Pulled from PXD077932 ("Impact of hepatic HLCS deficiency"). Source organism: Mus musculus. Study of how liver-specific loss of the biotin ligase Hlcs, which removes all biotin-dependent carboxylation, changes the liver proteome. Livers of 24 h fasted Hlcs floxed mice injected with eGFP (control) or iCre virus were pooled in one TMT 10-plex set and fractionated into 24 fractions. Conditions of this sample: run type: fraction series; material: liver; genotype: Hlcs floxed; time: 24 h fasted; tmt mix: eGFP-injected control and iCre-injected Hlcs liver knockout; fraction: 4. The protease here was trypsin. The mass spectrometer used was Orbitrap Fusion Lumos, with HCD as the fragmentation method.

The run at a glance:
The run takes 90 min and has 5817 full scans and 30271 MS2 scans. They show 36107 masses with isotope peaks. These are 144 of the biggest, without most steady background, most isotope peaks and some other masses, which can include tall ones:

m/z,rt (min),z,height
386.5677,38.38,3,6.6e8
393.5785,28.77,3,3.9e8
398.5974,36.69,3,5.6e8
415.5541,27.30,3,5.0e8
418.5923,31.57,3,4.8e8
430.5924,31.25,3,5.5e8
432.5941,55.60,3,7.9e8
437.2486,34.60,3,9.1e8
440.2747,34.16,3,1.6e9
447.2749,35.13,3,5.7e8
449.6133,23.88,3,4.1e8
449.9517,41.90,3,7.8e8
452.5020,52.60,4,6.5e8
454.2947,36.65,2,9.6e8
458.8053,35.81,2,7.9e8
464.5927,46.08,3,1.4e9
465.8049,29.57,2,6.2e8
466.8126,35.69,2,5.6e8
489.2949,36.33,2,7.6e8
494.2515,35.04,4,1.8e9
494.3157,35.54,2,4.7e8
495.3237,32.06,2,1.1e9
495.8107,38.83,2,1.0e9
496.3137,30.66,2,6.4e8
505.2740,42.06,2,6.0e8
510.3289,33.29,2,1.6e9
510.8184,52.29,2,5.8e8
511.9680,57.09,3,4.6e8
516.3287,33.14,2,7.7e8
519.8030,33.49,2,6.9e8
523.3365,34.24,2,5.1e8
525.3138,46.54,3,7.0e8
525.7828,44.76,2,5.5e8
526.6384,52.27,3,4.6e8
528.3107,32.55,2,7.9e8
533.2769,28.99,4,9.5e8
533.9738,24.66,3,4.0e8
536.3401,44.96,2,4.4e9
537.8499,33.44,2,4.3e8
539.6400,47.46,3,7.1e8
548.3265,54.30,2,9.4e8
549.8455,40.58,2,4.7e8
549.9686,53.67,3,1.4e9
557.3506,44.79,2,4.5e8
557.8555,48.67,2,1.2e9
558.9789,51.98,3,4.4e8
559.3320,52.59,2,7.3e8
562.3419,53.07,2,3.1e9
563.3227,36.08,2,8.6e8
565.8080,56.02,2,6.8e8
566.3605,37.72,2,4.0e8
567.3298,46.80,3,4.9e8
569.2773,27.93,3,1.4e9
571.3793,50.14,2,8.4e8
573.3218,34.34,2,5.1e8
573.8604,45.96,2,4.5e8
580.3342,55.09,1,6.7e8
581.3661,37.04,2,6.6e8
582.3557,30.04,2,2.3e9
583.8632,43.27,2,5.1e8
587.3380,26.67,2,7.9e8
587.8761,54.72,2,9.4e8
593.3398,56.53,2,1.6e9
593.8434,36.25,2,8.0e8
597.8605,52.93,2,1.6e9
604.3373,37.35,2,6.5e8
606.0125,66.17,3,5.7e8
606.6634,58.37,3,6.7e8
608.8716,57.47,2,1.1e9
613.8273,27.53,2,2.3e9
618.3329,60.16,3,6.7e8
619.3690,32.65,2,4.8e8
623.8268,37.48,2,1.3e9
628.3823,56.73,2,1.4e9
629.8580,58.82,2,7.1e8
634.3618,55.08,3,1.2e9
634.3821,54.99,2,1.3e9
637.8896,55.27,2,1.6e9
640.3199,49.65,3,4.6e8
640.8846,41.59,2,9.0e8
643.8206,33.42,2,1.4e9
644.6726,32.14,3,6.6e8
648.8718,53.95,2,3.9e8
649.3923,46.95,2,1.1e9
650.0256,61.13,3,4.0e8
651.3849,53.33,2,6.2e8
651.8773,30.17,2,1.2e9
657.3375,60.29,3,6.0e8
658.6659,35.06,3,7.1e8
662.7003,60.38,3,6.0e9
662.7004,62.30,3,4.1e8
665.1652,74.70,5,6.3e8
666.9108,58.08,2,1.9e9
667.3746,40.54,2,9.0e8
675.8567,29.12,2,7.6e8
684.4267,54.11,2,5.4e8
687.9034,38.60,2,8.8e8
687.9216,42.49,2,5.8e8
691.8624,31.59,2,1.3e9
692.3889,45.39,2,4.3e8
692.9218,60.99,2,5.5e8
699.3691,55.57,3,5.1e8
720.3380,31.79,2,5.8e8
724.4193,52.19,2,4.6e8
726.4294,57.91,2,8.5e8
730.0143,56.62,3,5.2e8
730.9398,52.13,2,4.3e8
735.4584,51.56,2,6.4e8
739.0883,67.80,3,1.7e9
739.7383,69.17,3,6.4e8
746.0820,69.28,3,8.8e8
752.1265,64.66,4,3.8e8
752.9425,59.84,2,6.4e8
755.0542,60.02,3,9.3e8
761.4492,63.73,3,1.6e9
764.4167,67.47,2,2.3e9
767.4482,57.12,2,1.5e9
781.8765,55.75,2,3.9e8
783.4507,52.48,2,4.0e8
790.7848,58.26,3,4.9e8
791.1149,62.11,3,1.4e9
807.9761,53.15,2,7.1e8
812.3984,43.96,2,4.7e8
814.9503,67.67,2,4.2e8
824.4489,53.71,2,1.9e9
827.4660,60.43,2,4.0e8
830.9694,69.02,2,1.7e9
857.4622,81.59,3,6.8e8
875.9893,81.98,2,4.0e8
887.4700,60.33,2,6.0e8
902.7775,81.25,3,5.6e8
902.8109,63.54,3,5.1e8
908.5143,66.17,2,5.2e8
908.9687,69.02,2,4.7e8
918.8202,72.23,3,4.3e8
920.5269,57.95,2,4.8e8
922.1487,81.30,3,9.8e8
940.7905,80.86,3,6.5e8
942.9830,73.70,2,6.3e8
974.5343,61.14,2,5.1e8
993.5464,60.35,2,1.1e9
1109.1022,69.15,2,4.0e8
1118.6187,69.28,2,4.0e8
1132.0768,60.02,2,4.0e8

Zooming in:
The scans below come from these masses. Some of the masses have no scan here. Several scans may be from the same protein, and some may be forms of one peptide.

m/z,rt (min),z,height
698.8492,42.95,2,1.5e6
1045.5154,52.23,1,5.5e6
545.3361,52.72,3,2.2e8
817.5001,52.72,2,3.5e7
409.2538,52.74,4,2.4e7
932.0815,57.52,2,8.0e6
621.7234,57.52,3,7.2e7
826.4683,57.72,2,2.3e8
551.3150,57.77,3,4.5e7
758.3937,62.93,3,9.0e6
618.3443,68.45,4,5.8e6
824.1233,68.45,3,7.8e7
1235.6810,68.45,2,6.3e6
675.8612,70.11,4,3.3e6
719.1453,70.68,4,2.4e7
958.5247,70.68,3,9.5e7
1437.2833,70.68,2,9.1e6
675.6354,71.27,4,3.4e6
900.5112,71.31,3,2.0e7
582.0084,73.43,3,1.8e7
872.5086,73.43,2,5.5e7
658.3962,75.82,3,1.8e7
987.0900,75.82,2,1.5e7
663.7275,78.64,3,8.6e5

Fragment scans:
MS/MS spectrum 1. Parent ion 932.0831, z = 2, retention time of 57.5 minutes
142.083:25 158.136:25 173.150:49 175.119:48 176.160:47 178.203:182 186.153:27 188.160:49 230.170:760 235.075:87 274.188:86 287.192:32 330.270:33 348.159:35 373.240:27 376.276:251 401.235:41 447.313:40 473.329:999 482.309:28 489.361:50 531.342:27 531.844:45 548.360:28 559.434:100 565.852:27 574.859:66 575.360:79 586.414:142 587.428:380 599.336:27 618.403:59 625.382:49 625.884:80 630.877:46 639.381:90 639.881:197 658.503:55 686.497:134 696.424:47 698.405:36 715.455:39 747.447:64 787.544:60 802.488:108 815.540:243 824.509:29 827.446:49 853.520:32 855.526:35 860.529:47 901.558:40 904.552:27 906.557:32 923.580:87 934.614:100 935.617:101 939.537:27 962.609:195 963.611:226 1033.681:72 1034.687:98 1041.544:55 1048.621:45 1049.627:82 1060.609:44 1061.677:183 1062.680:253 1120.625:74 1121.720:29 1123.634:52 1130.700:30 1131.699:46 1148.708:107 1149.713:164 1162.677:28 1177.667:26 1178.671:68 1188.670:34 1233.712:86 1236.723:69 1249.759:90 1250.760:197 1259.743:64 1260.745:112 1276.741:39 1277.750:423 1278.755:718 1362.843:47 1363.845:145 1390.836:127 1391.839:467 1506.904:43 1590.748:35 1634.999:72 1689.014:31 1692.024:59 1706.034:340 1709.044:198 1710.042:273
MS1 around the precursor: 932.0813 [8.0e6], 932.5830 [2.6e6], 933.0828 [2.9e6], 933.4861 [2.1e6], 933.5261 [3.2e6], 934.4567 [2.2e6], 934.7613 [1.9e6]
Peaks accounted for:
473.33: y2
230.17: intact tag
1277.75: b7
587.43: b1
376.28: y1
815.54: b3
963.61: b4 iso1
962.61: b4
1061.68: b5
586.41: y3
686.50: b2
1390.84: b8
802.49: y5
1148.71: b6
935.62: a4 iso1
559.43: a1
934.61: a4
639.38: b7++
1249.76: a7
575.36: b6++ iso1
1033.68: a5
574.86: b6++
1259.74: b7-H2O
787.54: a3
658.50: a2
1362.84: a8
1048.62: y7
901.56: y6
715.46: y4
1276.74: y9
1130.70: b6-H2O
531.34: b5++
565.85: b6-H2O++
1177.67: y8
Rank 1: [+229.1629]-K[+229.1629]VEFVSELPK[+229.1629] (almost certain, 99%)
From: Acyl-coenzyme A synthetase ACSM1, mitochondrial (Acsm1, Q91VA0)
Another precursor seems to contribute: [+229.1629]-GNPTVEVDLYTAK[+229.1629] [z=2] - b2 401.24, y2 447.31, y3 548.36, b4 599.34, b5 698.41, y5 824.51, b6 827.45, y6 939.54, b8 1041.54

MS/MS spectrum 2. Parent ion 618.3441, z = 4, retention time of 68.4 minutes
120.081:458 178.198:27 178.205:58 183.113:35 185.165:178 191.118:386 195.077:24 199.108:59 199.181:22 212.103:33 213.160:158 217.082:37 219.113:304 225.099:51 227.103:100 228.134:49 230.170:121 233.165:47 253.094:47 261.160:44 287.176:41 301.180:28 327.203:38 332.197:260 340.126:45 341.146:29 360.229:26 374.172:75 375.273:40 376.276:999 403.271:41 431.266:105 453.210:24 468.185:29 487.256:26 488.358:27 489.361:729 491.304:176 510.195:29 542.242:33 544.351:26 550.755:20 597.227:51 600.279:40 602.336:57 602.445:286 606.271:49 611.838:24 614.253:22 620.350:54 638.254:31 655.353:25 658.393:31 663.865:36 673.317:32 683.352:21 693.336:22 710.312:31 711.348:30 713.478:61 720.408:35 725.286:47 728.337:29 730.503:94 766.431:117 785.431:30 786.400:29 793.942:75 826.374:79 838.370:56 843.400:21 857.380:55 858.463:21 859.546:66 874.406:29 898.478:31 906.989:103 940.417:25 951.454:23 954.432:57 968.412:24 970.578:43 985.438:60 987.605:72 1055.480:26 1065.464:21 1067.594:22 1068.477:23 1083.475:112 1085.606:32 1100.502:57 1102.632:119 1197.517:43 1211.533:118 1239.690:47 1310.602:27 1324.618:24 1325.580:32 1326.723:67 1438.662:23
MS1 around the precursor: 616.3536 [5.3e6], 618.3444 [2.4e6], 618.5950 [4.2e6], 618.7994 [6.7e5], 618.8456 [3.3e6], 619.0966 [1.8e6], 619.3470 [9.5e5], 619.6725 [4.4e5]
Peaks accounted for:
376.28: y1
489.36: y2
120.08: imm(F)
191.12: a2
219.11: b2
602.45: y3
332.20: b3
185.17: int. IV-CO
213.16: int. IV
230.17: intact tag
1102.63: y7
431.27: b4
906.99: y13++
227.10: int. PE
730.50: y4
793.94: y11++
374.17: int. PEF
987.61: y6
1326.72: y9
859.55: y5
713.48: y4-NH3
199.11: int. PE-CO
620.35: y8++
225.10: int. SH
228.13: int. LN
1239.69: y8
253.09: int. HD
233.17: int. FI-CO
340.13: int. SHD
261.16: int. FI
970.58: y6-NH3
403.27: a4
327.20: int. VLN
663.87: y9++
720.41: y10++
212.10: int. NP
1085.61: y7-NH3
658.39: b6
898.48: y13-NH3++
711.35: int. PEFLSH
785.43: y11-NH3++
510.20: int. HDQE
468.19: int. SHDQ
341.15: int. NPE
544.35: b5
360.23: int. FIV
487.26: int. PEFL
655.35: y9-NH3++
611.84: y8-NH3++
453.21: int. LSHD
858.46: y12++
Rank 1: AFIVLNPEFLSHDQEQLIK[+229.1629] (almost certain, 99%)
From: Acyl-coenzyme A synthetase ACSM1, mitochondrial (Acsm1, Q91VA0)

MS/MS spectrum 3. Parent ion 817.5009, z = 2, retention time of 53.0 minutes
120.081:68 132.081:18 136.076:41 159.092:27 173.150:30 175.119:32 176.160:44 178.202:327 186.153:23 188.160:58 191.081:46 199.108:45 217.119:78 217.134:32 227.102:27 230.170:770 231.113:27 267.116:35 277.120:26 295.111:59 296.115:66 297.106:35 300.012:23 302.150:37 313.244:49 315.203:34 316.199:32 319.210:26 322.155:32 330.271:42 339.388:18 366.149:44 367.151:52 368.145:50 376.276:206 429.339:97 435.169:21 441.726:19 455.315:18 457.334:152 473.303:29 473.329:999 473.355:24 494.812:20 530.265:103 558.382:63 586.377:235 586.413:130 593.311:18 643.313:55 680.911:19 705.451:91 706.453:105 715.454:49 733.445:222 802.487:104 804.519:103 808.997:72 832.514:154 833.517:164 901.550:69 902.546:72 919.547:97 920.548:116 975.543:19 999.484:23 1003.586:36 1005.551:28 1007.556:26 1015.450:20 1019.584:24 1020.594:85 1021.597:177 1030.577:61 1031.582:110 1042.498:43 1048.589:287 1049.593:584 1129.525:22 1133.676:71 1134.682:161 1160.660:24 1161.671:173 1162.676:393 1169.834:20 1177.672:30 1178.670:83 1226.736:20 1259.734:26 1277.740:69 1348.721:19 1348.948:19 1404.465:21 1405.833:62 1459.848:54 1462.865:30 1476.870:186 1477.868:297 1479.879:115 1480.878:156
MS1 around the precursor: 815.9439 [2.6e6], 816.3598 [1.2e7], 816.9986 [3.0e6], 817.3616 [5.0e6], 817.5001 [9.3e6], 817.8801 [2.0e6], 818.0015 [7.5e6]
Relative to scan 1, the neutral mass is about 229.16 Da lighter. Recurring here: that scan's y1, y2, y3, y4, y5, y6 and y8. Moved by the same mass: that scan's b2 to 457.33, b3 to 586.38, b4 to 733.45, b5 to 832.51, b6 to 919.55.
Peaks accounted for:
473.33: y2
230.17: intact tag
1048.59: b7
586.38: b3
733.45: b4
376.28: y1
1161.67: b8
833.52: b5 iso1
832.51: b5
457.33: b2
586.41: y3
802.49: y5
804.52: a5
919.55: b6
429.34: a2
705.45: a4
1020.59: a7
902.55: y6 iso1
1133.68: a8
901.55: y6
120.08: imm(F)
558.38: a3
1030.58: b7-H2O
715.45: y4
330.27: a1
1177.67: y8
455.32: y2-H2O
Rank 1: K[+229.1629]VEFVSELPK[+229.1629] (highly likely, 95%)
From: Acyl-coenzyme A synthetase ACSM1, mitochondrial (Acsm1, Q91VA0)

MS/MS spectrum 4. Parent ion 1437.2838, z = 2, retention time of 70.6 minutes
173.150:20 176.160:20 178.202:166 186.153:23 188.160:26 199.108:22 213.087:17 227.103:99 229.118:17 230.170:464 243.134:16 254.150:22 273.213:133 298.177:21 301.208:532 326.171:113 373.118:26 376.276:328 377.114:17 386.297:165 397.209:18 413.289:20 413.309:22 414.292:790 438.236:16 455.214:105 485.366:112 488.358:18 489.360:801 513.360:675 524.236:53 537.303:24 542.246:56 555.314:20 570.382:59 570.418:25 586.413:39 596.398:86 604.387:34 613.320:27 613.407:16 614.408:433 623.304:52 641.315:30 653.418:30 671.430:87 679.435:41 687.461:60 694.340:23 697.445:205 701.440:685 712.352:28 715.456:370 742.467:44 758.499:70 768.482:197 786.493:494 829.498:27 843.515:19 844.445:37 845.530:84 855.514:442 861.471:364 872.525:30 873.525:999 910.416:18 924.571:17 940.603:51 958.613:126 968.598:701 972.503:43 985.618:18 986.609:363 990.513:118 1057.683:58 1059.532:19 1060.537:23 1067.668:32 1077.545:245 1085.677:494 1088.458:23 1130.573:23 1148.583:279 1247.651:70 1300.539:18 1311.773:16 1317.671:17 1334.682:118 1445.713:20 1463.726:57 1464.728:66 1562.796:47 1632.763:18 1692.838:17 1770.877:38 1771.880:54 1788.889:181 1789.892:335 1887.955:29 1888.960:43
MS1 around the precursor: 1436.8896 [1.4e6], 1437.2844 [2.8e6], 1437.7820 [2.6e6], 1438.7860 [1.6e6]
Peaks accounted for:
873.53: b7
489.36: y2
414.29: b2
968.60: b8-H2O
701.44: y4
513.36: b3
301.21: b1
1085.68: b9
786.49: b6
230.17: intact tag
855.51: b7-H2O
614.41: b4
715.46: b5
861.47: y5
986.61: b8
1789.89: y14 iso1
376.28: y1
1148.58: y8
1077.55: y7
697.45: b5-H2O
768.48: b6-H2O
1788.89: y14
386.30: a2
273.21: a1
958.61: a8
1334.68: y10
990.51: y6
326.17: int. VPE
485.37: a3
455.21: int. PEVE
227.10: int. PE
596.40: b4-H2O
845.53: a7
758.50: a6
1247.65: y9
1464.73: y11 iso1
687.46: a5
1057.68: a9
1463.73: y11
542.25: int. PEVES
1771.88: y14-H2O iso1
1562.80: y12
972.50: y6-H2O
1888.96: y15 iso1
586.41: a4
1770.88: y14-H2O
844.45: y5-NH3
604.39: y3
1067.67: b9-H2O
641.32: int. PEVESV
1887.96: y15
373.12: int. C[+57.0215]PD
1060.54: y7-H2O iso1
199.11: int. PE-CO
1445.71: y11-H2O
1059.53: y7-H2O
213.09: int. PD
377.11: int. SEC[+57.0215]
229.12: int. EV
1311.77: b11
Rank 1: [+229.1629]-AIVTTASLVPEVESVASEC[+57.0215]PDLK[+229.1629] (almost certain, 99%)
From: Acyl-coenzyme A synthetase ACSM1, mitochondrial (Acsm1, Q91VA0)

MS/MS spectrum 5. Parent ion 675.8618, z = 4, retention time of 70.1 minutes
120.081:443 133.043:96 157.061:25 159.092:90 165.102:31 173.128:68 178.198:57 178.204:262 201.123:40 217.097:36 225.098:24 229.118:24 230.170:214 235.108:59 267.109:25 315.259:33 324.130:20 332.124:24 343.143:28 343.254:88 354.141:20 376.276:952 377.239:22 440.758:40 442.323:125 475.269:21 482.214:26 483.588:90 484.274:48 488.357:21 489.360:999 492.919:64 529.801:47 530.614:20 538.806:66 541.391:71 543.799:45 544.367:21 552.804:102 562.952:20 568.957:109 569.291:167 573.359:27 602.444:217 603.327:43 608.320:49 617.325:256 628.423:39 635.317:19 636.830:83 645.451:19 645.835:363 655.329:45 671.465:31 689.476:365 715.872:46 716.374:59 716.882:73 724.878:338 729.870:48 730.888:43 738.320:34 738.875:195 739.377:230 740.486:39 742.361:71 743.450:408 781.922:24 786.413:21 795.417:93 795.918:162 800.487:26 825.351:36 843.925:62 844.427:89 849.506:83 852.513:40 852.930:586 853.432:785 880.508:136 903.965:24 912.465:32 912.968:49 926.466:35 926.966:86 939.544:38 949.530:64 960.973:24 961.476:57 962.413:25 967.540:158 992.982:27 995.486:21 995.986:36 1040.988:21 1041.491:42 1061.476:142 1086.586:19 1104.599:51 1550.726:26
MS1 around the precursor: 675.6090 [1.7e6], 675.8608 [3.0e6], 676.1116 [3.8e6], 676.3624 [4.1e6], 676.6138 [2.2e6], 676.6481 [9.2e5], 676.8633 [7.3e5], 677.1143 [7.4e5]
Peaks accounted for:
489.36: y2
376.28: y1
853.43: b13++ iso1
852.93: b13++
120.08: imm(F)
743.45: b5
689.48: y4
645.84: b10++
617.33: b9++
739.38: b11++ iso1
602.44: y3
230.17: intact tag
738.88: b11++
569.29: b13+++ iso1
795.92: b12++ iso1
967.54: b7
880.51: b6
442.32: b2
568.96: b13+++
552.80: b8++
133.04: imm(C(cam))
795.42: b12++
159.09: imm(W)
844.43: b13-H2O++ iso1
343.25: b1
849.51: y5
636.83: b10-H2O++
541.39: b3
173.13: int. SL-CO
492.92: b11+++
949.53: b7-H2O
843.93: b13-H2O++
1104.60: b8
608.32: b9-H2O++
484.27: b7++
729.87: b11-H2O++
543.80: b8-H2O++
1041.49: b16-H2O++ iso1
201.12: int. SL
852.51: a6
440.76: b6++
628.42: b4
939.54: a7
926.47: b14++
315.26: a1
671.47: y4-H2O
267.11: int. HE
229.12: int. LD
225.10: int. HS
475.27: b7-H2O++
786.41: b12-H2O++
1040.99: b16-H2O++
530.61: b12+++
324.13: int. HEG
354.14: int. SHE
1086.59: b8-H2O
Rank 1: [+229.1629]-LVVSDHSHEGWLDFC[+57.0215]SLIK[+229.1629] (almost certain, 99%)
From: Acyl-coenzyme A synthetase ACSM1, mitochondrial (Acsm1, Q91VA0)

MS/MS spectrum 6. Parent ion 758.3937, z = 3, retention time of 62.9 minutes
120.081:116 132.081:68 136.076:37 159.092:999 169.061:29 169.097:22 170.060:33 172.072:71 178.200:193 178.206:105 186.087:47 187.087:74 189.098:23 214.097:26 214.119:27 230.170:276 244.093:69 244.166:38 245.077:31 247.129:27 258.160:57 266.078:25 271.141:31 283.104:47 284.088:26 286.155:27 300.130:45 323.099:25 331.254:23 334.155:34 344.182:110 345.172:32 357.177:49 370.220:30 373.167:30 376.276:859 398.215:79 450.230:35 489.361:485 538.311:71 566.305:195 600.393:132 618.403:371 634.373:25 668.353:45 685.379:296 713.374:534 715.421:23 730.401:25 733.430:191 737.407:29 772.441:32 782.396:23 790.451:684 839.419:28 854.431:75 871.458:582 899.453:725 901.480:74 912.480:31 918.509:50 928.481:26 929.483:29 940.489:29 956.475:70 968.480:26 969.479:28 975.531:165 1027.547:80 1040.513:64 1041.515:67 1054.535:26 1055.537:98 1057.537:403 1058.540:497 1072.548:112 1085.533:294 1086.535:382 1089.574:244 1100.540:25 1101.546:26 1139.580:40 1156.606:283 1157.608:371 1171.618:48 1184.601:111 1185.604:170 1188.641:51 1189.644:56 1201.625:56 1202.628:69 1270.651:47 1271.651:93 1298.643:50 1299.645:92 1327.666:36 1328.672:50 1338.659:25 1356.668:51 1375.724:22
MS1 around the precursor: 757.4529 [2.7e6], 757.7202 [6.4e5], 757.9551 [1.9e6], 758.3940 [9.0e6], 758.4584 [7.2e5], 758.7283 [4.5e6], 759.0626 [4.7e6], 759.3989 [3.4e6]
Peaks accounted for:
159.09: imm(W)
376.28: y1
899.45: b8
790.45: y5
871.46: a8
713.37: b7
1058.54: a9 iso1
489.36: y2
1057.54: a9
1086.54: b9 iso1
618.40: y3
1157.61: a10 iso1
685.38: a7
1085.53: b9
1156.61: a10
230.17: intact tag
1089.57: y8
566.31: b6
733.43: y4
975.53: y7
600.39: y3-H2O
120.08: imm(F)
1072.55: y8-NH3
1184.60: b10
398.22: b4
854.43: y12++
901.48: y6-NH3
172.07: int. NG
538.31: a6
258.16: int. WV-CO
1189.64: y9 iso1
1188.64: y9
1298.64: b11
918.51: y6
1171.62: y9-NH3
1270.65: a11
186.09: int. GQ
300.13: int. NGQ
450.23: b8++
334.16: int. FW
772.44: y5-H2O
345.17: int. WW-CO
271.14: int. VNG
245.08: int. DE
370.22: a4
373.17: int. WW
929.48: y14-H2O++
286.16: int. WV
214.12: int. VN
715.42: y4-H2O
169.10: int. PA
Rank 1: RGPSPAFWWVNGQGDEIK[+229.1629] (almost certain, 99%)
From: Acyl-coenzyme A synthetase ACSM1, mitochondrial (Acsm1, Q91VA0)

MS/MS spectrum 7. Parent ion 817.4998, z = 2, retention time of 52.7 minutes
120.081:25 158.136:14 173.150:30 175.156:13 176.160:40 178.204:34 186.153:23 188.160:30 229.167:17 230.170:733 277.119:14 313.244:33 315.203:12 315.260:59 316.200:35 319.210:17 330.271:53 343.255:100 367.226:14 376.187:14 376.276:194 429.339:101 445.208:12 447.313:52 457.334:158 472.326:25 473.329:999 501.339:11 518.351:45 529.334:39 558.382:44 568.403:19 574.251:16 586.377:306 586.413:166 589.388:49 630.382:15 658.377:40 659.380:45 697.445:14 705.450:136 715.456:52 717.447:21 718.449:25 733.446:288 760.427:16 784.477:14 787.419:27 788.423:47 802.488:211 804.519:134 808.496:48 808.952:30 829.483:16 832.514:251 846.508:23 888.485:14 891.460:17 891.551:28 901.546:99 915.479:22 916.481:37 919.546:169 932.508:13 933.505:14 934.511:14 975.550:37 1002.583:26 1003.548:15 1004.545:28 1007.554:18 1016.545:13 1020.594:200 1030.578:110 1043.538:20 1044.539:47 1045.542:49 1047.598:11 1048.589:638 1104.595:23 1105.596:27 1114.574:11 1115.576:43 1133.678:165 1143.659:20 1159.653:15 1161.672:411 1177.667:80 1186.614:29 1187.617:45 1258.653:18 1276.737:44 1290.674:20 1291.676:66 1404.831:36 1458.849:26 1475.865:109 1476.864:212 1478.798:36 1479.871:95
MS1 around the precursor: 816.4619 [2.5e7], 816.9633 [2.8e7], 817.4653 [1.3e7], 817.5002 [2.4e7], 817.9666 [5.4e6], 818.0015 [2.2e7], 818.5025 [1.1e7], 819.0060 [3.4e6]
Same precursor as scan 3 and at about the same time. Shared peaks include scan 3's b7, b8, y1, y2, y3, y4, y5 and y8.
Peaks accounted for:
473.33: y2
230.17: intact tag
1048.59: b7
1161.67: b8
586.38: b3
733.45: b4
832.51: b5
802.49: y5
1020.59: a7
376.28: y1
919.55: b6
586.41: y3
1133.68: a8
457.33: b2
705.45: a4
804.52: a5
1030.58: b7-H2O
429.34: a2
1177.67: y8
330.27: a1
715.46: y4
808.50: precursor-H2O++
558.38: a3
1276.74: y9
891.55: a6
120.08: imm(F)
1143.66: b8-H2O
568.40: y3-H2O
1159.65: y8-H2O
697.45: y4-H2O
277.12: int. EF
376.19: int. VEF
784.48: y5-H2O
Rank 1: K[+229.1629]VEFVSELPK[+229.1629] (almost certain, 98%)
From: Acyl-coenzyme A synthetase ACSM1, mitochondrial (Acsm1, Q91VA0)

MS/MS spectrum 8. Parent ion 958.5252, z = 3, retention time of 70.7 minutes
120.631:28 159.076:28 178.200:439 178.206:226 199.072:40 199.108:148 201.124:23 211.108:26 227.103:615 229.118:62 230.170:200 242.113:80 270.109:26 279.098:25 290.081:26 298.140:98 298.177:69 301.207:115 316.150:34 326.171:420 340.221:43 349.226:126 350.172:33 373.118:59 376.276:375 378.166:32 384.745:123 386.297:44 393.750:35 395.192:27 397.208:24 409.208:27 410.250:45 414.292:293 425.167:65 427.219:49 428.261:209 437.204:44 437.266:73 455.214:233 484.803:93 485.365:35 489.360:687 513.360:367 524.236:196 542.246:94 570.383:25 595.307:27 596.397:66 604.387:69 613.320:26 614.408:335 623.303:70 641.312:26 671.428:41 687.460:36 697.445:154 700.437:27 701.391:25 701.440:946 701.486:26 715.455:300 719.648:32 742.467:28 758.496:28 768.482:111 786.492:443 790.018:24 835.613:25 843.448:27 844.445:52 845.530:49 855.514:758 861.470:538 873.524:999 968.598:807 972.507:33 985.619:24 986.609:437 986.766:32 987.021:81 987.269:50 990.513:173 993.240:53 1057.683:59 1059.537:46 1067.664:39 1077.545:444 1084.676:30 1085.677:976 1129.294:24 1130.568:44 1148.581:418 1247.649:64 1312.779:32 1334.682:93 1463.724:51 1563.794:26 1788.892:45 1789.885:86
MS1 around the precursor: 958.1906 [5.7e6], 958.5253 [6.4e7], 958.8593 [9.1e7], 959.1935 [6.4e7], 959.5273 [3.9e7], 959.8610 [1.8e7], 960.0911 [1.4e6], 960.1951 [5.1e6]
The same neutral mass as scan 4, in a different charge state and at about the same time. The peaks in common include that scan's y5, y6, y7, y8, y9, y10, y11 and y14.
Peaks accounted for:
873.52: b7
1085.68: b9
701.44: y4
968.60: b8-H2O
855.51: b7-H2O
489.36: y2
227.10: int. PE
861.47: y5
1077.55: y7
786.49: b6
986.61: b8
326.17: int. VPE
1148.58: y8
376.28: y1
513.36: b3
614.41: b4
715.46: b5
414.29: b2
455.21: int. PEVE
230.17: intact tag
990.51: y6
697.45: b5-H2O
199.11: int. PE-CO
301.21: b1
768.48: b6-H2O
298.14: int. VES-H2O
542.25: int. PEVES
1334.68: y10
1789.89: y14 iso1
604.39: y3
596.40: b4-H2O
1247.65: y9
229.12: int. EV
373.12: int. C[+57.0215]PD
1057.68: a9
844.45: y5-NH3
1463.72: y11
845.53: a7
1059.54: y7-H2O
1788.89: y14
386.30: a2
1067.66: b9-H2O
687.46: a5
485.37: a3
316.15: int. VES
972.51: y6-H2O
758.50: a6
159.08: int. AS
290.08: int. EC[+57.0215]
641.31: int. PEVESV
211.11: int. EV-H2O
201.12: int. VT
Rank 1: [+229.1629]-AIVTTASLVPEVESVASEC[+57.0215]PDLK[+229.1629] (almost certain, 99%)
From: Acyl-coenzyme A synthetase ACSM1, mitochondrial (Acsm1, Q91VA0)

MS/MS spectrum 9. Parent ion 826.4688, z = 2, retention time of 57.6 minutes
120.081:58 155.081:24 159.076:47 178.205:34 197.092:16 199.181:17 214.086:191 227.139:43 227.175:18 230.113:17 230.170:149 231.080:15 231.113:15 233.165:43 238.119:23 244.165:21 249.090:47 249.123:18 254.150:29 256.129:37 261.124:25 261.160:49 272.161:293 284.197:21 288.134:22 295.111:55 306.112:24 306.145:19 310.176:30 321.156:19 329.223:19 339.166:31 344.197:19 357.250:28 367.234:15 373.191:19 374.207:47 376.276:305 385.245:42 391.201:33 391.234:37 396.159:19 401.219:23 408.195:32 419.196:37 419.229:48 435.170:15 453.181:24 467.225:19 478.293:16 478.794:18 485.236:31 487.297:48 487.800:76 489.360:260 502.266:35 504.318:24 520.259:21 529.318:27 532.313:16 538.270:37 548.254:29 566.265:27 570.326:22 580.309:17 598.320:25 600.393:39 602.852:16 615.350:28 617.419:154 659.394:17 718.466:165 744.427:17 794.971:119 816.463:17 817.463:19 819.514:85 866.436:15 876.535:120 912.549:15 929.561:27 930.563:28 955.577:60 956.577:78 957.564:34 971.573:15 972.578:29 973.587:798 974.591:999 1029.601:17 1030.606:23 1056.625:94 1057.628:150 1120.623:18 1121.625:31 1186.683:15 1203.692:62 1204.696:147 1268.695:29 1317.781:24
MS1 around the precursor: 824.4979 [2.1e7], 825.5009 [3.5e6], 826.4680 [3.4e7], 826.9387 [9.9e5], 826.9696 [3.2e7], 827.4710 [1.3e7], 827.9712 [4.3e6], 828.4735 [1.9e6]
Peaks accounted for:
973.59: y7
376.28: y1
272.16: b3
489.36: y2
718.47: y4
617.42: y3
230.17: intact tag
876.54: y6
1056.63: y8-CH4SO
819.51: y5
1203.69: y9-CH4SO
955.58: y7-H2O
120.08: imm(F)
295.11: int. FM[+15.9949]
261.16: int. IF
487.30: y7++
159.08: b2
233.17: int. IF-CO
385.25: b4
600.39: y3-NH3
256.13: int. PGT
408.20: int. IFM[+15.9949]
485.24: int. PGTTQ
254.15: b3-H2O
357.25: a4
615.35: b6-CH4SO
598.32: int. PGTTQL
155.08: int. PG
504.32: a5
238.12: int. PGT-H2O
244.17: a3
284.20: int. GII
817.46: precursor-H2O++
1120.62: y8
227.18: int. II
478.79: y7-H2O++ iso1
199.18: int. II-CO
230.11: int. TQ
532.31: b5
478.29: y7-H2O++
367.23: b4-H2O
Rank 1: TGIIFM[+15.9949]PGTTQLK[+229.1629] (almost certain, 99%)
From: Acyl-coenzyme A synthetase ACSM1, mitochondrial (Acsm1, Q91VA0)

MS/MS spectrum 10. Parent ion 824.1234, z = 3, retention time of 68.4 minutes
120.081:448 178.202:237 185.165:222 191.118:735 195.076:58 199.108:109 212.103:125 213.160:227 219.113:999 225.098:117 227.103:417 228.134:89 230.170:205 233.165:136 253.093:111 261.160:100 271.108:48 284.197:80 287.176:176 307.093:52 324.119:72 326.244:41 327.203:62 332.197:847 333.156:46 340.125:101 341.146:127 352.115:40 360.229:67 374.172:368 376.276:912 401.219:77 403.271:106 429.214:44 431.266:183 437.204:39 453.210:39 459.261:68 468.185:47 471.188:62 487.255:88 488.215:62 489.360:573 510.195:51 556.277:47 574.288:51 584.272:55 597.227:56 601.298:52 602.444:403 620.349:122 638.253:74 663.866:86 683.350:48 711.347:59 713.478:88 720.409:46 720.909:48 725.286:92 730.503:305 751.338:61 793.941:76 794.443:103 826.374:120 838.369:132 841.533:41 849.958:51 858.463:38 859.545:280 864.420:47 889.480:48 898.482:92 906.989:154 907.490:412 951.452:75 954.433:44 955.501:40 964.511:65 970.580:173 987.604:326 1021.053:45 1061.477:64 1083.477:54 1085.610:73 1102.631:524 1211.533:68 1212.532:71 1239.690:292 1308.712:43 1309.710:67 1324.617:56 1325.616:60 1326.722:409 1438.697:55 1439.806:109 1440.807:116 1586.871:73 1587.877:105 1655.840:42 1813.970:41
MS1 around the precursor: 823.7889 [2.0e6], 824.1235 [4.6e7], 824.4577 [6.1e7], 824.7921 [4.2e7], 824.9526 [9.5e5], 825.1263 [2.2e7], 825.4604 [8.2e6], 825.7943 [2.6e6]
Same neutral mass as scan 2, at another charge and at about the same time. Recurring here: scan 2's y8, y8++, y9, y9++, y10++, y11++, y12++ and y13++.
Peaks accounted for:
219.11: b2
376.28: y1
332.20: b3
191.12: a2
489.36: y2
1102.63: y7
120.08: imm(F)
227.10: int. PE
1326.72: y9
602.44: y3
374.17: int. PEF
987.60: y6
730.50: y4
1239.69: y8
859.55: y5
213.16: int. IV
185.17: int. IV-CO
230.17: intact tag
431.27: b4
970.58: y6-NH3
906.99: y13++
233.17: int. FI-CO
341.15: int. NPE
212.10: int. NP
620.35: y8++
225.10: int. SH
1440.81: y10 iso1
253.09: int. HD
199.11: int. PE-CO
1439.81: y10
403.27: a4
1587.88: y11 iso1
794.44: y11++ iso1
340.13: int. SHD
261.16: int. FI
898.48: y13-NH3++
228.13: int. LN
713.48: y4-NH3
487.26: int. PEFL
663.87: y9++
793.94: y11++
1085.61: y7-NH3
1586.87: y11
1309.71: y9-H2O iso1
360.23: int. FIV
327.20: int. VLN
488.22: int. NPEF
711.35: int. PEFLSH
574.29: int. PEFLS
510.20: int. HDQE
720.91: y10++ iso1
468.19: int. SHDQ
720.41: y10++
1308.71: y9-H2O
326.24: int. IVL
841.53: y5-H2O
955.50: y14-NH3++
453.21: int. LSHD
858.46: y12++
Rank 1: AFIVLNPEFLSHDQEQLIK[+229.1629] (almost certain, 99%)
From: Acyl-coenzyme A synthetase ACSM1, mitochondrial (Acsm1, Q91VA0)

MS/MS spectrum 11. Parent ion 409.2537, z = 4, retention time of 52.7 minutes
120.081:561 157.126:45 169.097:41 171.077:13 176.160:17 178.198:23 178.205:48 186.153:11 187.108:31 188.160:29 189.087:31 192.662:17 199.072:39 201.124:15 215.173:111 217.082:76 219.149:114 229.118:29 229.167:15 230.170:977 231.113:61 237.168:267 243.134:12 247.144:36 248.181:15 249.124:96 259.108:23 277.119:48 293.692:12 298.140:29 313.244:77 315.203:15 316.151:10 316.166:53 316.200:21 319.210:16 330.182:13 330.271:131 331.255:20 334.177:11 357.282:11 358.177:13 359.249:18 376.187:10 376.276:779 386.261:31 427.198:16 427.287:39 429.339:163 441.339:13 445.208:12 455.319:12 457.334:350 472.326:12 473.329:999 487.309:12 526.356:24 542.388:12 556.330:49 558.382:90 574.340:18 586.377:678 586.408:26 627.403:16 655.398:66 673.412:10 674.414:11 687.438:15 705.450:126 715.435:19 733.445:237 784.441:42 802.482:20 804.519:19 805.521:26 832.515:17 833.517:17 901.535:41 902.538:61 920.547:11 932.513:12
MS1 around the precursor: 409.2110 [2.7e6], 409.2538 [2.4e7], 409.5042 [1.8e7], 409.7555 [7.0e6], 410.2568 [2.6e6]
Same neutral mass as scan 7, in a different charge state and at about the same time. Shared peaks include that scan's b2, b3, b4, b5, y1, y2, y3 and y5.
Peaks accounted for:
473.33: y2
230.17: intact tag
376.28: y1
586.38: b3
120.08: imm(F)
457.33: b2
237.17: y2++
733.45: b4
429.34: a2
330.27: a1
705.45: a4
219.15: int. FV-CO
249.12: int. EF-CO
558.38: a3
217.08: int. SE
316.17: int. FVS-H2O
277.12: int. EF
169.10: int. VS-H2O
901.54: b6-H2O
199.07: int. SE-H2O
247.14: int. FV
189.09: int. SE-CO
187.11: int. VS
298.14: int. VSE-H2O
229.12: int. VE
586.41: y3
259.11: int. EF-H2O
802.48: y5
804.52: a5
715.44: b4-H2O
359.25: y1-NH3
833.52: b5 iso1
832.52: b5
201.12: int. VE-CO
358.18: int. VEF-H2O
455.32: y2-H2O
293.69: b3++
243.13: int. EL
334.18: int. FVS
376.19: int. VEF
316.15: int. VSE
Rank 1: K[+229.1629]VEFVSELPK[+229.1629] (highly likely, 90%)
From: Acyl-coenzyme A synthetase ACSM1, mitochondrial (Acsm1, Q91VA0)

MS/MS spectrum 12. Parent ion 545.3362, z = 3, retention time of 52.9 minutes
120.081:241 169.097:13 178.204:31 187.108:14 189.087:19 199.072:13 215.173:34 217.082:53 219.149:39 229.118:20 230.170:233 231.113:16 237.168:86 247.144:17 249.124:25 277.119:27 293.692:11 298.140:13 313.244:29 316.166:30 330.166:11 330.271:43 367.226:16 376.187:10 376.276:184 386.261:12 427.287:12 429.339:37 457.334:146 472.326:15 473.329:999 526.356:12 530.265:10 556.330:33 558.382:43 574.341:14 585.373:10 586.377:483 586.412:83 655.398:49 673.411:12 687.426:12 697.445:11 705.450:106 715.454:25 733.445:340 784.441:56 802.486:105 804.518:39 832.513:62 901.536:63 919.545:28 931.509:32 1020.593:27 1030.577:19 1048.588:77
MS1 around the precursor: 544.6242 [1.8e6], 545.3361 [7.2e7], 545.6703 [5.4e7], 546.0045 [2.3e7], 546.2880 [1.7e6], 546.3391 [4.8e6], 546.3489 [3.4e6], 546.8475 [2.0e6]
Same neutral mass as scan 3, at another charge and at about the same time. Shared peaks include that scan's b5, b6, b7, y1, y2, y3, y4 and y5.
Peaks accounted for:
473.33: y2
586.38: b3
733.45: b4
120.08: imm(F)
230.17: intact tag
376.28: y1
457.33: b2
705.45: a4
802.49: y5
237.17: y2++
586.41: y3
1048.59: b7
901.54: b6-H2O
832.51: b5
217.08: int. SE
558.38: a3
330.27: a1
219.15: int. FV-CO
804.52: a5
429.34: a2
919.55: b6
1020.59: a7
277.12: int. EF
249.12: int. EF-CO
715.45: y4
229.12: int. VE
189.09: int. SE-CO
1030.58: b7-H2O
247.14: int. FV
367.23: b4++
187.11: int. VS
199.07: int. SE-H2O
169.10: int. VS-H2O
697.45: y4-H2O
293.69: b3++
330.17: int. SEL
376.19: int. VEF
Rank 1: K[+229.1629]VEFVSELPK[+229.1629] (highly likely, 95%)
From: Acyl-coenzyme A synthetase ACSM1, mitochondrial (Acsm1, Q91VA0)

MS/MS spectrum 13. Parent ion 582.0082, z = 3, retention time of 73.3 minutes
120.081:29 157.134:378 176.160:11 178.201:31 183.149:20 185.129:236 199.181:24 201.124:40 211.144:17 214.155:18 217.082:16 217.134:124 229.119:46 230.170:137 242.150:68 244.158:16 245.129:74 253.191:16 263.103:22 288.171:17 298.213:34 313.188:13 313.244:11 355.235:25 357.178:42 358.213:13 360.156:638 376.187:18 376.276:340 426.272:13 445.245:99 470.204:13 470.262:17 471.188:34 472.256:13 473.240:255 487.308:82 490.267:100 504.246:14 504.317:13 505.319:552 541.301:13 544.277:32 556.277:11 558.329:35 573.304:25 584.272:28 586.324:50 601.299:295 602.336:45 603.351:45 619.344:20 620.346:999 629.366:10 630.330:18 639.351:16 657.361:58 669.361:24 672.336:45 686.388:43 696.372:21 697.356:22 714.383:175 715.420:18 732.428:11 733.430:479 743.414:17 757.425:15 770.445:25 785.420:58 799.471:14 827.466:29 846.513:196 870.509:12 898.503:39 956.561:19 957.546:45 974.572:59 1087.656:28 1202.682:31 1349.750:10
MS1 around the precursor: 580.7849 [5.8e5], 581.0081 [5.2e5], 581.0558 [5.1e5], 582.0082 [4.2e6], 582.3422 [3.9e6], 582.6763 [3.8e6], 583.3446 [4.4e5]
Peaks accounted for:
620.35: y3
360.16: int. PFD
505.32: y2
733.43: y4
157.13: a2
376.28: y1
601.30: int. PFDLQ
473.24: int. LPFD
185.13: b2
846.51: y5
714.38: int. PFDLQI
230.17: intact tag
217.13: int. PF-CO
487.31: y2-H2O
245.13: int. PF
242.15: int. LQ
974.57: y6
657.36: b6
229.12: int. DL
602.34: y3-H2O
957.55: y6-NH3
357.18: int. DLQ
201.12: int. DL-CO
898.50: b8
558.33: y12+++
298.21: b3
1202.68: y8
120.08: imm(F)
1087.66: y7
770.45: b7
355.24: int. LQI
263.10: int. FD
183.15: int. LP-CO
956.56: y6-H2O
376.19: int. FDL
715.42: y4-H2O
214.16: int. LQ-CO
211.14: int. LP
470.26: int. DLQI
639.35: b6-H2O
244.16: y2-H2O++
504.25: int. FDLQ
358.21: y4-H2O++
870.51: a8
629.37: a6
1349.75: y9
Rank 1: AILPFDLQIIDEK[+229.1629] (almost certain, 99%)
From: Acyl-coenzyme A synthetase ACSM1, mitochondrial (Acsm1, Q91VA0)

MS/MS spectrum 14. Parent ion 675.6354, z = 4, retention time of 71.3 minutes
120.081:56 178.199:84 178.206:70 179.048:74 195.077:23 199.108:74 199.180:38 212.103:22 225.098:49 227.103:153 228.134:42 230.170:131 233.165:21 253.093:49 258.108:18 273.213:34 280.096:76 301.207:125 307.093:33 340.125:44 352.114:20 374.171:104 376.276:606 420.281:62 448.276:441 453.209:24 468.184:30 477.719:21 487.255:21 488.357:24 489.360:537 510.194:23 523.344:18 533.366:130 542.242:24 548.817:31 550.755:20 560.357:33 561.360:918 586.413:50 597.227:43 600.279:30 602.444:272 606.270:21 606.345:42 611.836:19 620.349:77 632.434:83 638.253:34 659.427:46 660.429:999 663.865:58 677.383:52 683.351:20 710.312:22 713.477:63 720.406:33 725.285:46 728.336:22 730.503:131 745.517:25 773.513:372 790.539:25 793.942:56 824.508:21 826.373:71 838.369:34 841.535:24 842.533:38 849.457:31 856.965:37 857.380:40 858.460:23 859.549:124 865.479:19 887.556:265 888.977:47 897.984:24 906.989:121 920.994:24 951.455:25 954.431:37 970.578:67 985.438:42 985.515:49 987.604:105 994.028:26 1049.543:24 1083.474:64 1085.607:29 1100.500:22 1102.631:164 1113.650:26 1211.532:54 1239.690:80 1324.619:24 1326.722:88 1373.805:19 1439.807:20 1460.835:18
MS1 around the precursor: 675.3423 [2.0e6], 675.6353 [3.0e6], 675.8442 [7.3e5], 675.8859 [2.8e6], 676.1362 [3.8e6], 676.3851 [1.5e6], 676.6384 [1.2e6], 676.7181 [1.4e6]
Against scan 10, the neutral mass is about 229.16 Da heavier. Recurring here: that scan's y8++, y9, y9++, y10, y10++, y11++, y12++ and y13++. Moved by the same mass: that scan's b2 to 448.28, b3 to 561.36, b4 to 660.43.
Peaks accounted for:
660.43: b4
561.36: b3
376.28: y1
489.36: y2
448.28: b2
773.51: b5
602.44: y3
887.56: b6
1102.63: y7
227.10: int. PE
230.17: intact tag
730.50: y4
533.37: a3
301.21: b1
859.55: y5
906.99: y13++
987.60: y6
374.17: int. PEF
1326.72: y9
632.43: a4
1239.69: y8
620.35: y8++
199.11: int. PE-CO
970.58: y6-NH3
713.48: y4-NH3
420.28: a2
663.87: y9++
793.94: y11++
120.08: imm(F)
225.10: int. SH
253.09: int. HD
985.52: b15++
340.13: int. SHD
228.13: int. LN
856.97: b13++
273.21: a1
720.41: y10++
849.46: y12-H2O++
468.18: int. SHDQ
1085.61: y7-NH3
1113.65: b8
745.52: a5
897.98: y13-H2O++
453.21: int. LSHD
841.54: y5-H2O
920.99: b14++
1049.54: b16++
510.19: int. HDQE
858.46: y12++
212.10: int. NP
487.26: int. PEFL
1439.81: y10
1373.81: b10
611.84: y8-NH3++
1460.84: b11
258.11: int. QE
Rank 1: [+229.1629]-AFIVLNPEFLSHDQEQLIK[+229.1629] (almost certain, 99%)
From: Acyl-coenzyme A synthetase ACSM1, mitochondrial (Acsm1, Q91VA0)

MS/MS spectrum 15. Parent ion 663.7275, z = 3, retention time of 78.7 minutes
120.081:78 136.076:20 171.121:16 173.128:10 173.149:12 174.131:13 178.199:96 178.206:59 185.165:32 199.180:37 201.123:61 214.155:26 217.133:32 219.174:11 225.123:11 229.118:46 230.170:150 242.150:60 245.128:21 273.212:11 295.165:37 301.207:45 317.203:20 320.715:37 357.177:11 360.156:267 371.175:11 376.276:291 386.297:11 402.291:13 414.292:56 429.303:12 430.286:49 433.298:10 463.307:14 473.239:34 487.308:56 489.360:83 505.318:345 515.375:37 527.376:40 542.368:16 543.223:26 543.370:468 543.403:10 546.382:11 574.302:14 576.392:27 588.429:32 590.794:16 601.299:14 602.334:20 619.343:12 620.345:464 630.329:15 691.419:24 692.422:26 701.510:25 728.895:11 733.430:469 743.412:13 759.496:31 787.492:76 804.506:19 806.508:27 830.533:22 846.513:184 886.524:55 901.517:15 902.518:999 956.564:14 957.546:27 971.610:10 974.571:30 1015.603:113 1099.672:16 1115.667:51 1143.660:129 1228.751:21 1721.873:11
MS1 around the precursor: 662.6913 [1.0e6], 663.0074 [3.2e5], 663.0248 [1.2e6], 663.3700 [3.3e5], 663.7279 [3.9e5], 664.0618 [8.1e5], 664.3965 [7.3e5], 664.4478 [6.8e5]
Peaks accounted for:
902.52: b6
733.43: y4
620.35: y3
505.32: y2
376.28: y1
846.51: y5
230.17: intact tag
1143.66: b8
1015.60: b7
120.08: imm(F)
787.49: b5
201.12: int. DL-CO
242.15: int. LQ
487.31: y2-H2O
414.29: b2
1115.67: a8
229.12: int. DL
301.21: b1
527.38: b3
759.50: a5
974.57: y6
957.55: y6-NH3
214.16: int. LQ-CO
602.33: y3-H2O
956.56: y6-H2O
273.21: a1
357.18: int. DLQ
386.30: a2
Rank 1: [+229.1629]-AILP[+15.9949]FDLQIIDEK[+229.1629] (less likely, 35%)
From: Acyl-coenzyme A synthetase ACSM1, mitochondrial (Acsm1, Q91VA0), if the peptide is right

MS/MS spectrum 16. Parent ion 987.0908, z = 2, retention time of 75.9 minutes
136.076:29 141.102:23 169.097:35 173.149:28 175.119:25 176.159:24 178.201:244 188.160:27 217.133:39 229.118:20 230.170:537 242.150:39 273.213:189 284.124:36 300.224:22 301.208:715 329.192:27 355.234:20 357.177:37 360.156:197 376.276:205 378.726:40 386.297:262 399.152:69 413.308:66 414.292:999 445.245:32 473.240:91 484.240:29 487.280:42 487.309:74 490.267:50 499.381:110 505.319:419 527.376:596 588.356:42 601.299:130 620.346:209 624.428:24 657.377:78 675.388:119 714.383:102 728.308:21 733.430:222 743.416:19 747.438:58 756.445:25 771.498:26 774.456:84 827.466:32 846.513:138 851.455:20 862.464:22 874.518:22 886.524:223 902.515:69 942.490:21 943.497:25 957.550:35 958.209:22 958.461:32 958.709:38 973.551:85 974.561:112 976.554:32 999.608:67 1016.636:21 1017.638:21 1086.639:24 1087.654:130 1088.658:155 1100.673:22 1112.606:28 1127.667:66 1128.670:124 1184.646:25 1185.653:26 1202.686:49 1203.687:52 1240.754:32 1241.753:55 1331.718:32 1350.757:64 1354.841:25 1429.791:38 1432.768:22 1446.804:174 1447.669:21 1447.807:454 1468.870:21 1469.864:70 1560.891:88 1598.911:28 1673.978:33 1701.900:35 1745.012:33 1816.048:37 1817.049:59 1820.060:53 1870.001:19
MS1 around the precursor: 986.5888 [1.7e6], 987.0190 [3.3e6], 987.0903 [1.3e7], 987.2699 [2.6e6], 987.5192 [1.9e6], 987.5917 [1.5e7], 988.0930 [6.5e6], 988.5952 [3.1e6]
Compared with scan 13, the neutral mass is about 229.16 Da heavier. The peaks in common include scan 13's y1, y2, y3, y4, y5, y7 and y8. Shifted by that mass: that scan's b2 to 414.29, b3 to 527.38, b6 to 886.52, b7 to 999.61, b8 to 1127.67.
Peaks accounted for:
414.29: b2
301.21: b1
527.38: b3
230.17: intact tag
505.32: y2
386.30: a2
886.52: b6
733.43: y4
620.35: y3
376.28: y1
360.16: int. PFD
273.21: a1
1446.80: y10
1088.66: y7 iso1
846.51: y5
1087.65: y7
601.30: int. PFDLQ
499.38: a3
714.38: int. PFDLQI
473.24: int. LPFD
487.31: y2-H2O
999.61: b7
1127.67: b8
1203.69: y8 iso1
1202.69: y8
242.15: int. LQ
1429.79: y10-NH3
357.18: int. DLQ
957.55: y6-NH3
1240.75: b9
1185.65: y8-NH3
771.50: b5
624.43: b4
1468.87: b11
355.23: int. LQI
229.12: int. DL
Rank 1: [+229.1629]-AILPFDLQIIDEK[+229.1629] (almost certain, 99%)
From: Acyl-coenzyme A synthetase ACSM1, mitochondrial (Acsm1, Q91VA0)
Another precursor seems to contribute: [+229.1629]-GSITSVQAIYVPADDLTDPAPATTFAHLDATTVLSR [z=4] - y1 175.12, b4 588.36, b5 675.39, y7 747.44, b6 774.46, y8 862.46, b7 902.52, b8 973.55, b9 1086.64, y10 1112.61

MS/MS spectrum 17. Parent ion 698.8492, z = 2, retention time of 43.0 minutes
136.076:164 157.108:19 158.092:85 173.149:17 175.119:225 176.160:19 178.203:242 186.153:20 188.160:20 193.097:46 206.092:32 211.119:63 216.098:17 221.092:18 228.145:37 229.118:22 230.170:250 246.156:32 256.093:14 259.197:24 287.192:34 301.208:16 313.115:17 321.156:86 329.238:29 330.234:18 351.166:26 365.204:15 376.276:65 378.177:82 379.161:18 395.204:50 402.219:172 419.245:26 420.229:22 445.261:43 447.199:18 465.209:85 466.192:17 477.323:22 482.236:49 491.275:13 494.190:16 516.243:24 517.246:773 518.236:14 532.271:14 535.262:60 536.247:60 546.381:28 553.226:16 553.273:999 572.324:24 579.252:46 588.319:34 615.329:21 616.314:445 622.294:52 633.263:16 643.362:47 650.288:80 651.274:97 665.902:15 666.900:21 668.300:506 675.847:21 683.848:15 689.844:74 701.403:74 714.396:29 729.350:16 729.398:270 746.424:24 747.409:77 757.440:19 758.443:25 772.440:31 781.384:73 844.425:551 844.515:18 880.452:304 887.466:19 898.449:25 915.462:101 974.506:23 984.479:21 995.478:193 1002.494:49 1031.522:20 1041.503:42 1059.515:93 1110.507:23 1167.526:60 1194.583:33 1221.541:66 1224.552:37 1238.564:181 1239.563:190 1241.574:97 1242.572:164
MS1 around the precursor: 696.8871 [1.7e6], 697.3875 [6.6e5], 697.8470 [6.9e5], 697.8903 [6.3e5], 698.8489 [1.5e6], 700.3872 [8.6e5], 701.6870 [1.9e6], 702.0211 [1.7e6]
Peaks accounted for:
553.27: y5
517.25: b3
844.43: b6
668.30: y6
616.31: b4
880.45: y8
729.40: b5
230.17: intact tag
175.12: y1
995.48: y9
402.22: b2
136.08: imm(Y)
915.46: b7
651.27: y6-NH3
1059.52: b9
321.16: y2-NH3
465.21: y4-NH3
158.09: y1-NH3
378.18: y3-NH3
650.29: y6-H2O
701.40: a5
689.84: precursor-H2O++
781.38: y7
536.25: y5-NH3
535.26: y5-H2O
395.20: y3
482.24: y4
1002.49: b8
193.10: int. GY-CO
1041.50: b9-H2O
287.19: b1
588.32: a4
259.20: a1
1110.51: y10
229.12: int. IN[+0.9840]
984.48: b8-H2O
1031.52: a9
887.47: a7
157.11: y1-H2O
379.16: int. ASGY
221.09: int. GY
216.10: int. ASG
Rank 1: [+229.1629]-GDDVIN[+0.9840]ASGYR (almost certain, 99%)
From: Acyl-coenzyme A synthetase ACSM1, mitochondrial (Acsm1, Q91VA0)

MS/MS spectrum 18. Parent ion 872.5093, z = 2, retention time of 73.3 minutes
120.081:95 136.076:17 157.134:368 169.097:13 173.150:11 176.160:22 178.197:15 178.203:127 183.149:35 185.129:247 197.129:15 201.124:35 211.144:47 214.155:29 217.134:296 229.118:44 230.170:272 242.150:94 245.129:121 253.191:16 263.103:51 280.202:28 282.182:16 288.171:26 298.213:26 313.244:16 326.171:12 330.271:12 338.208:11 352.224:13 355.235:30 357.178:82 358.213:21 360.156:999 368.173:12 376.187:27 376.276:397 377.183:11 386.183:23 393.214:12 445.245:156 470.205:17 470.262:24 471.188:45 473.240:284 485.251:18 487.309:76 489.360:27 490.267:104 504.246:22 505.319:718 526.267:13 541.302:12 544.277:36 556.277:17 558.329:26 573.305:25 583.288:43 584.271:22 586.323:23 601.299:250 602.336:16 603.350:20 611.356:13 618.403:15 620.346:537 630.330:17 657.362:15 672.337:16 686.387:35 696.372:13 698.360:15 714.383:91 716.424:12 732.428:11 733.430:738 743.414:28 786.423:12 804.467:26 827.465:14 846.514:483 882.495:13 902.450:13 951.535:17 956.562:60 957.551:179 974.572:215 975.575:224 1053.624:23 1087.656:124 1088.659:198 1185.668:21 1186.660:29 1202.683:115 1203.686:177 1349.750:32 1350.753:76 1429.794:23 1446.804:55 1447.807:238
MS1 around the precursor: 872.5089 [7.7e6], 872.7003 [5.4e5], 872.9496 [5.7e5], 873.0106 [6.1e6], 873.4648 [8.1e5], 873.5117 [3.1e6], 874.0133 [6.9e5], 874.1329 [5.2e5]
Same neutral mass as scan 13, in a different charge state and at about the same time. Recurring here: scan 13's y2, y3, y4, y5, y6, y7, y8 and y9.
Peaks accounted for:
360.16: int. PFD
733.43: y4
505.32: y2
620.35: y3
846.51: y5
376.28: y1
157.13: a2
217.13: int. PF-CO
473.24: int. LPFD
230.17: intact tag
601.30: int. PFDLQ
185.13: b2
975.58: y6 iso1
974.57: y6
957.55: y6-NH3
1087.66: y7
245.13: int. PF
1202.68: y8
120.08: imm(F)
242.15: int. LQ
714.38: int. PFDLQI
357.18: int. DLQ
487.31: y2-H2O
956.56: y6-H2O
1446.80: y10
263.10: int. FD
211.14: int. LP
229.12: int. DL
201.12: int. DL-CO
183.15: int. LP-CO
1349.75: y9
355.24: int. LQI
214.16: int. LQ-CO
280.20: b3-H2O
376.19: int. FDL
298.21: b3
470.26: int. DLQI
504.25: int. FDLQ
1185.67: y8-NH3
358.21: int. LPF
602.34: y3-H2O
657.36: b6
Rank 1: AILPFDLQIIDEK[+229.1629] (almost certain, 99%)
From: Acyl-coenzyme A synthetase ACSM1, mitochondrial (Acsm1, Q91VA0)

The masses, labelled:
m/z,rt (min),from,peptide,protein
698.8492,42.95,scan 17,[+229.1629]-GDDVIN[+0.9840]ASGYR,Acsm1
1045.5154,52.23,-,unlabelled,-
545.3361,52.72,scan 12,K[+229.1629]VEFVSELPK[+229.1629],Acsm1
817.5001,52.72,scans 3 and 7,K[+229.1629]VEFVSELPK[+229.1629],Acsm1
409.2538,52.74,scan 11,K[+229.1629]VEFVSELPK[+229.1629],Acsm1
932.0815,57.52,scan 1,[+229.1629]-K[+229.1629]VEFVSELPK[+229.1629],Acsm1
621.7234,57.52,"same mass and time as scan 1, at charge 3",[+229.1629]-K[+229.1629]VEFVSELPK[+229.1629],Acsm1
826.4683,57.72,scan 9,TGIIFM[+15.9949]PGTTQLK[+229.1629],Acsm1
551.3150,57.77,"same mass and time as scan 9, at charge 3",TGIIFM[+15.9949]PGTTQLK[+229.1629],Acsm1
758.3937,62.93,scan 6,RGPSPAFWWVNGQGDEIK[+229.1629],Acsm1
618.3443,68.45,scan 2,AFIVLNPEFLSHDQEQLIK[+229.1629],Acsm1
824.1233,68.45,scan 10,AFIVLNPEFLSHDQEQLIK[+229.1629],Acsm1
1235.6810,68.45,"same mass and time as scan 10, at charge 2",AFIVLNPEFLSHDQEQLIK[+229.1629],Acsm1
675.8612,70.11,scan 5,[+229.1629]-LVVSDHSHEGWLDFC[+57.0215]SLIK[+229.1629],Acsm1
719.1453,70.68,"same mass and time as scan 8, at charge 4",[+229.1629]-AIVTTASLVPEVESVASEC[+57.0215]PDLK[+229.1629],Acsm1
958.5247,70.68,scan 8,[+229.1629]-AIVTTASLVPEVESVASEC[+57.0215]PDLK[+229.1629],Acsm1
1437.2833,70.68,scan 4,[+229.1629]-AIVTTASLVPEVESVASEC[+57.0215]PDLK[+229.1629],Acsm1
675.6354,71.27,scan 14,[+229.1629]-AFIVLNPEFLSHDQEQLIK[+229.1629],Acsm1
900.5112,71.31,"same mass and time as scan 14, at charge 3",[+229.1629]-AFIVLNPEFLSHDQEQLIK[+229.1629],Acsm1
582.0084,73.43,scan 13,AILPFDLQIIDEK[+229.1629],Acsm1
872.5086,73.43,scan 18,AILPFDLQIIDEK[+229.1629],Acsm1
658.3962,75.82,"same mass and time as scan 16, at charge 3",[+229.1629]-AILPFDLQIIDEK[+229.1629],Acsm1
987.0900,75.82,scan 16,[+229.1629]-AILPFDLQIIDEK[+229.1629],Acsm1
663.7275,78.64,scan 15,[+229.1629]-AILP[+15.9949]FDLQIIDEK[+229.1629] (only a guess),"Acsm1, if the peptide is right"

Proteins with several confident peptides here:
- Scans 1, 2, 3, 4, 5, 6, 7, 8, 9, 10, 11, 12, 13, 14, 16, 17 and 18: 8 peptides of Acyl-coenzyme A synthetase ACSM1, mitochondrial (Acsm1, Q91VA0). These scans cover residues 64-81, 130-142, 157-179, 182-200, 388-400, 464-474, 509-527 and 545-554 of its 573 residues. Scan 15 may belong here too.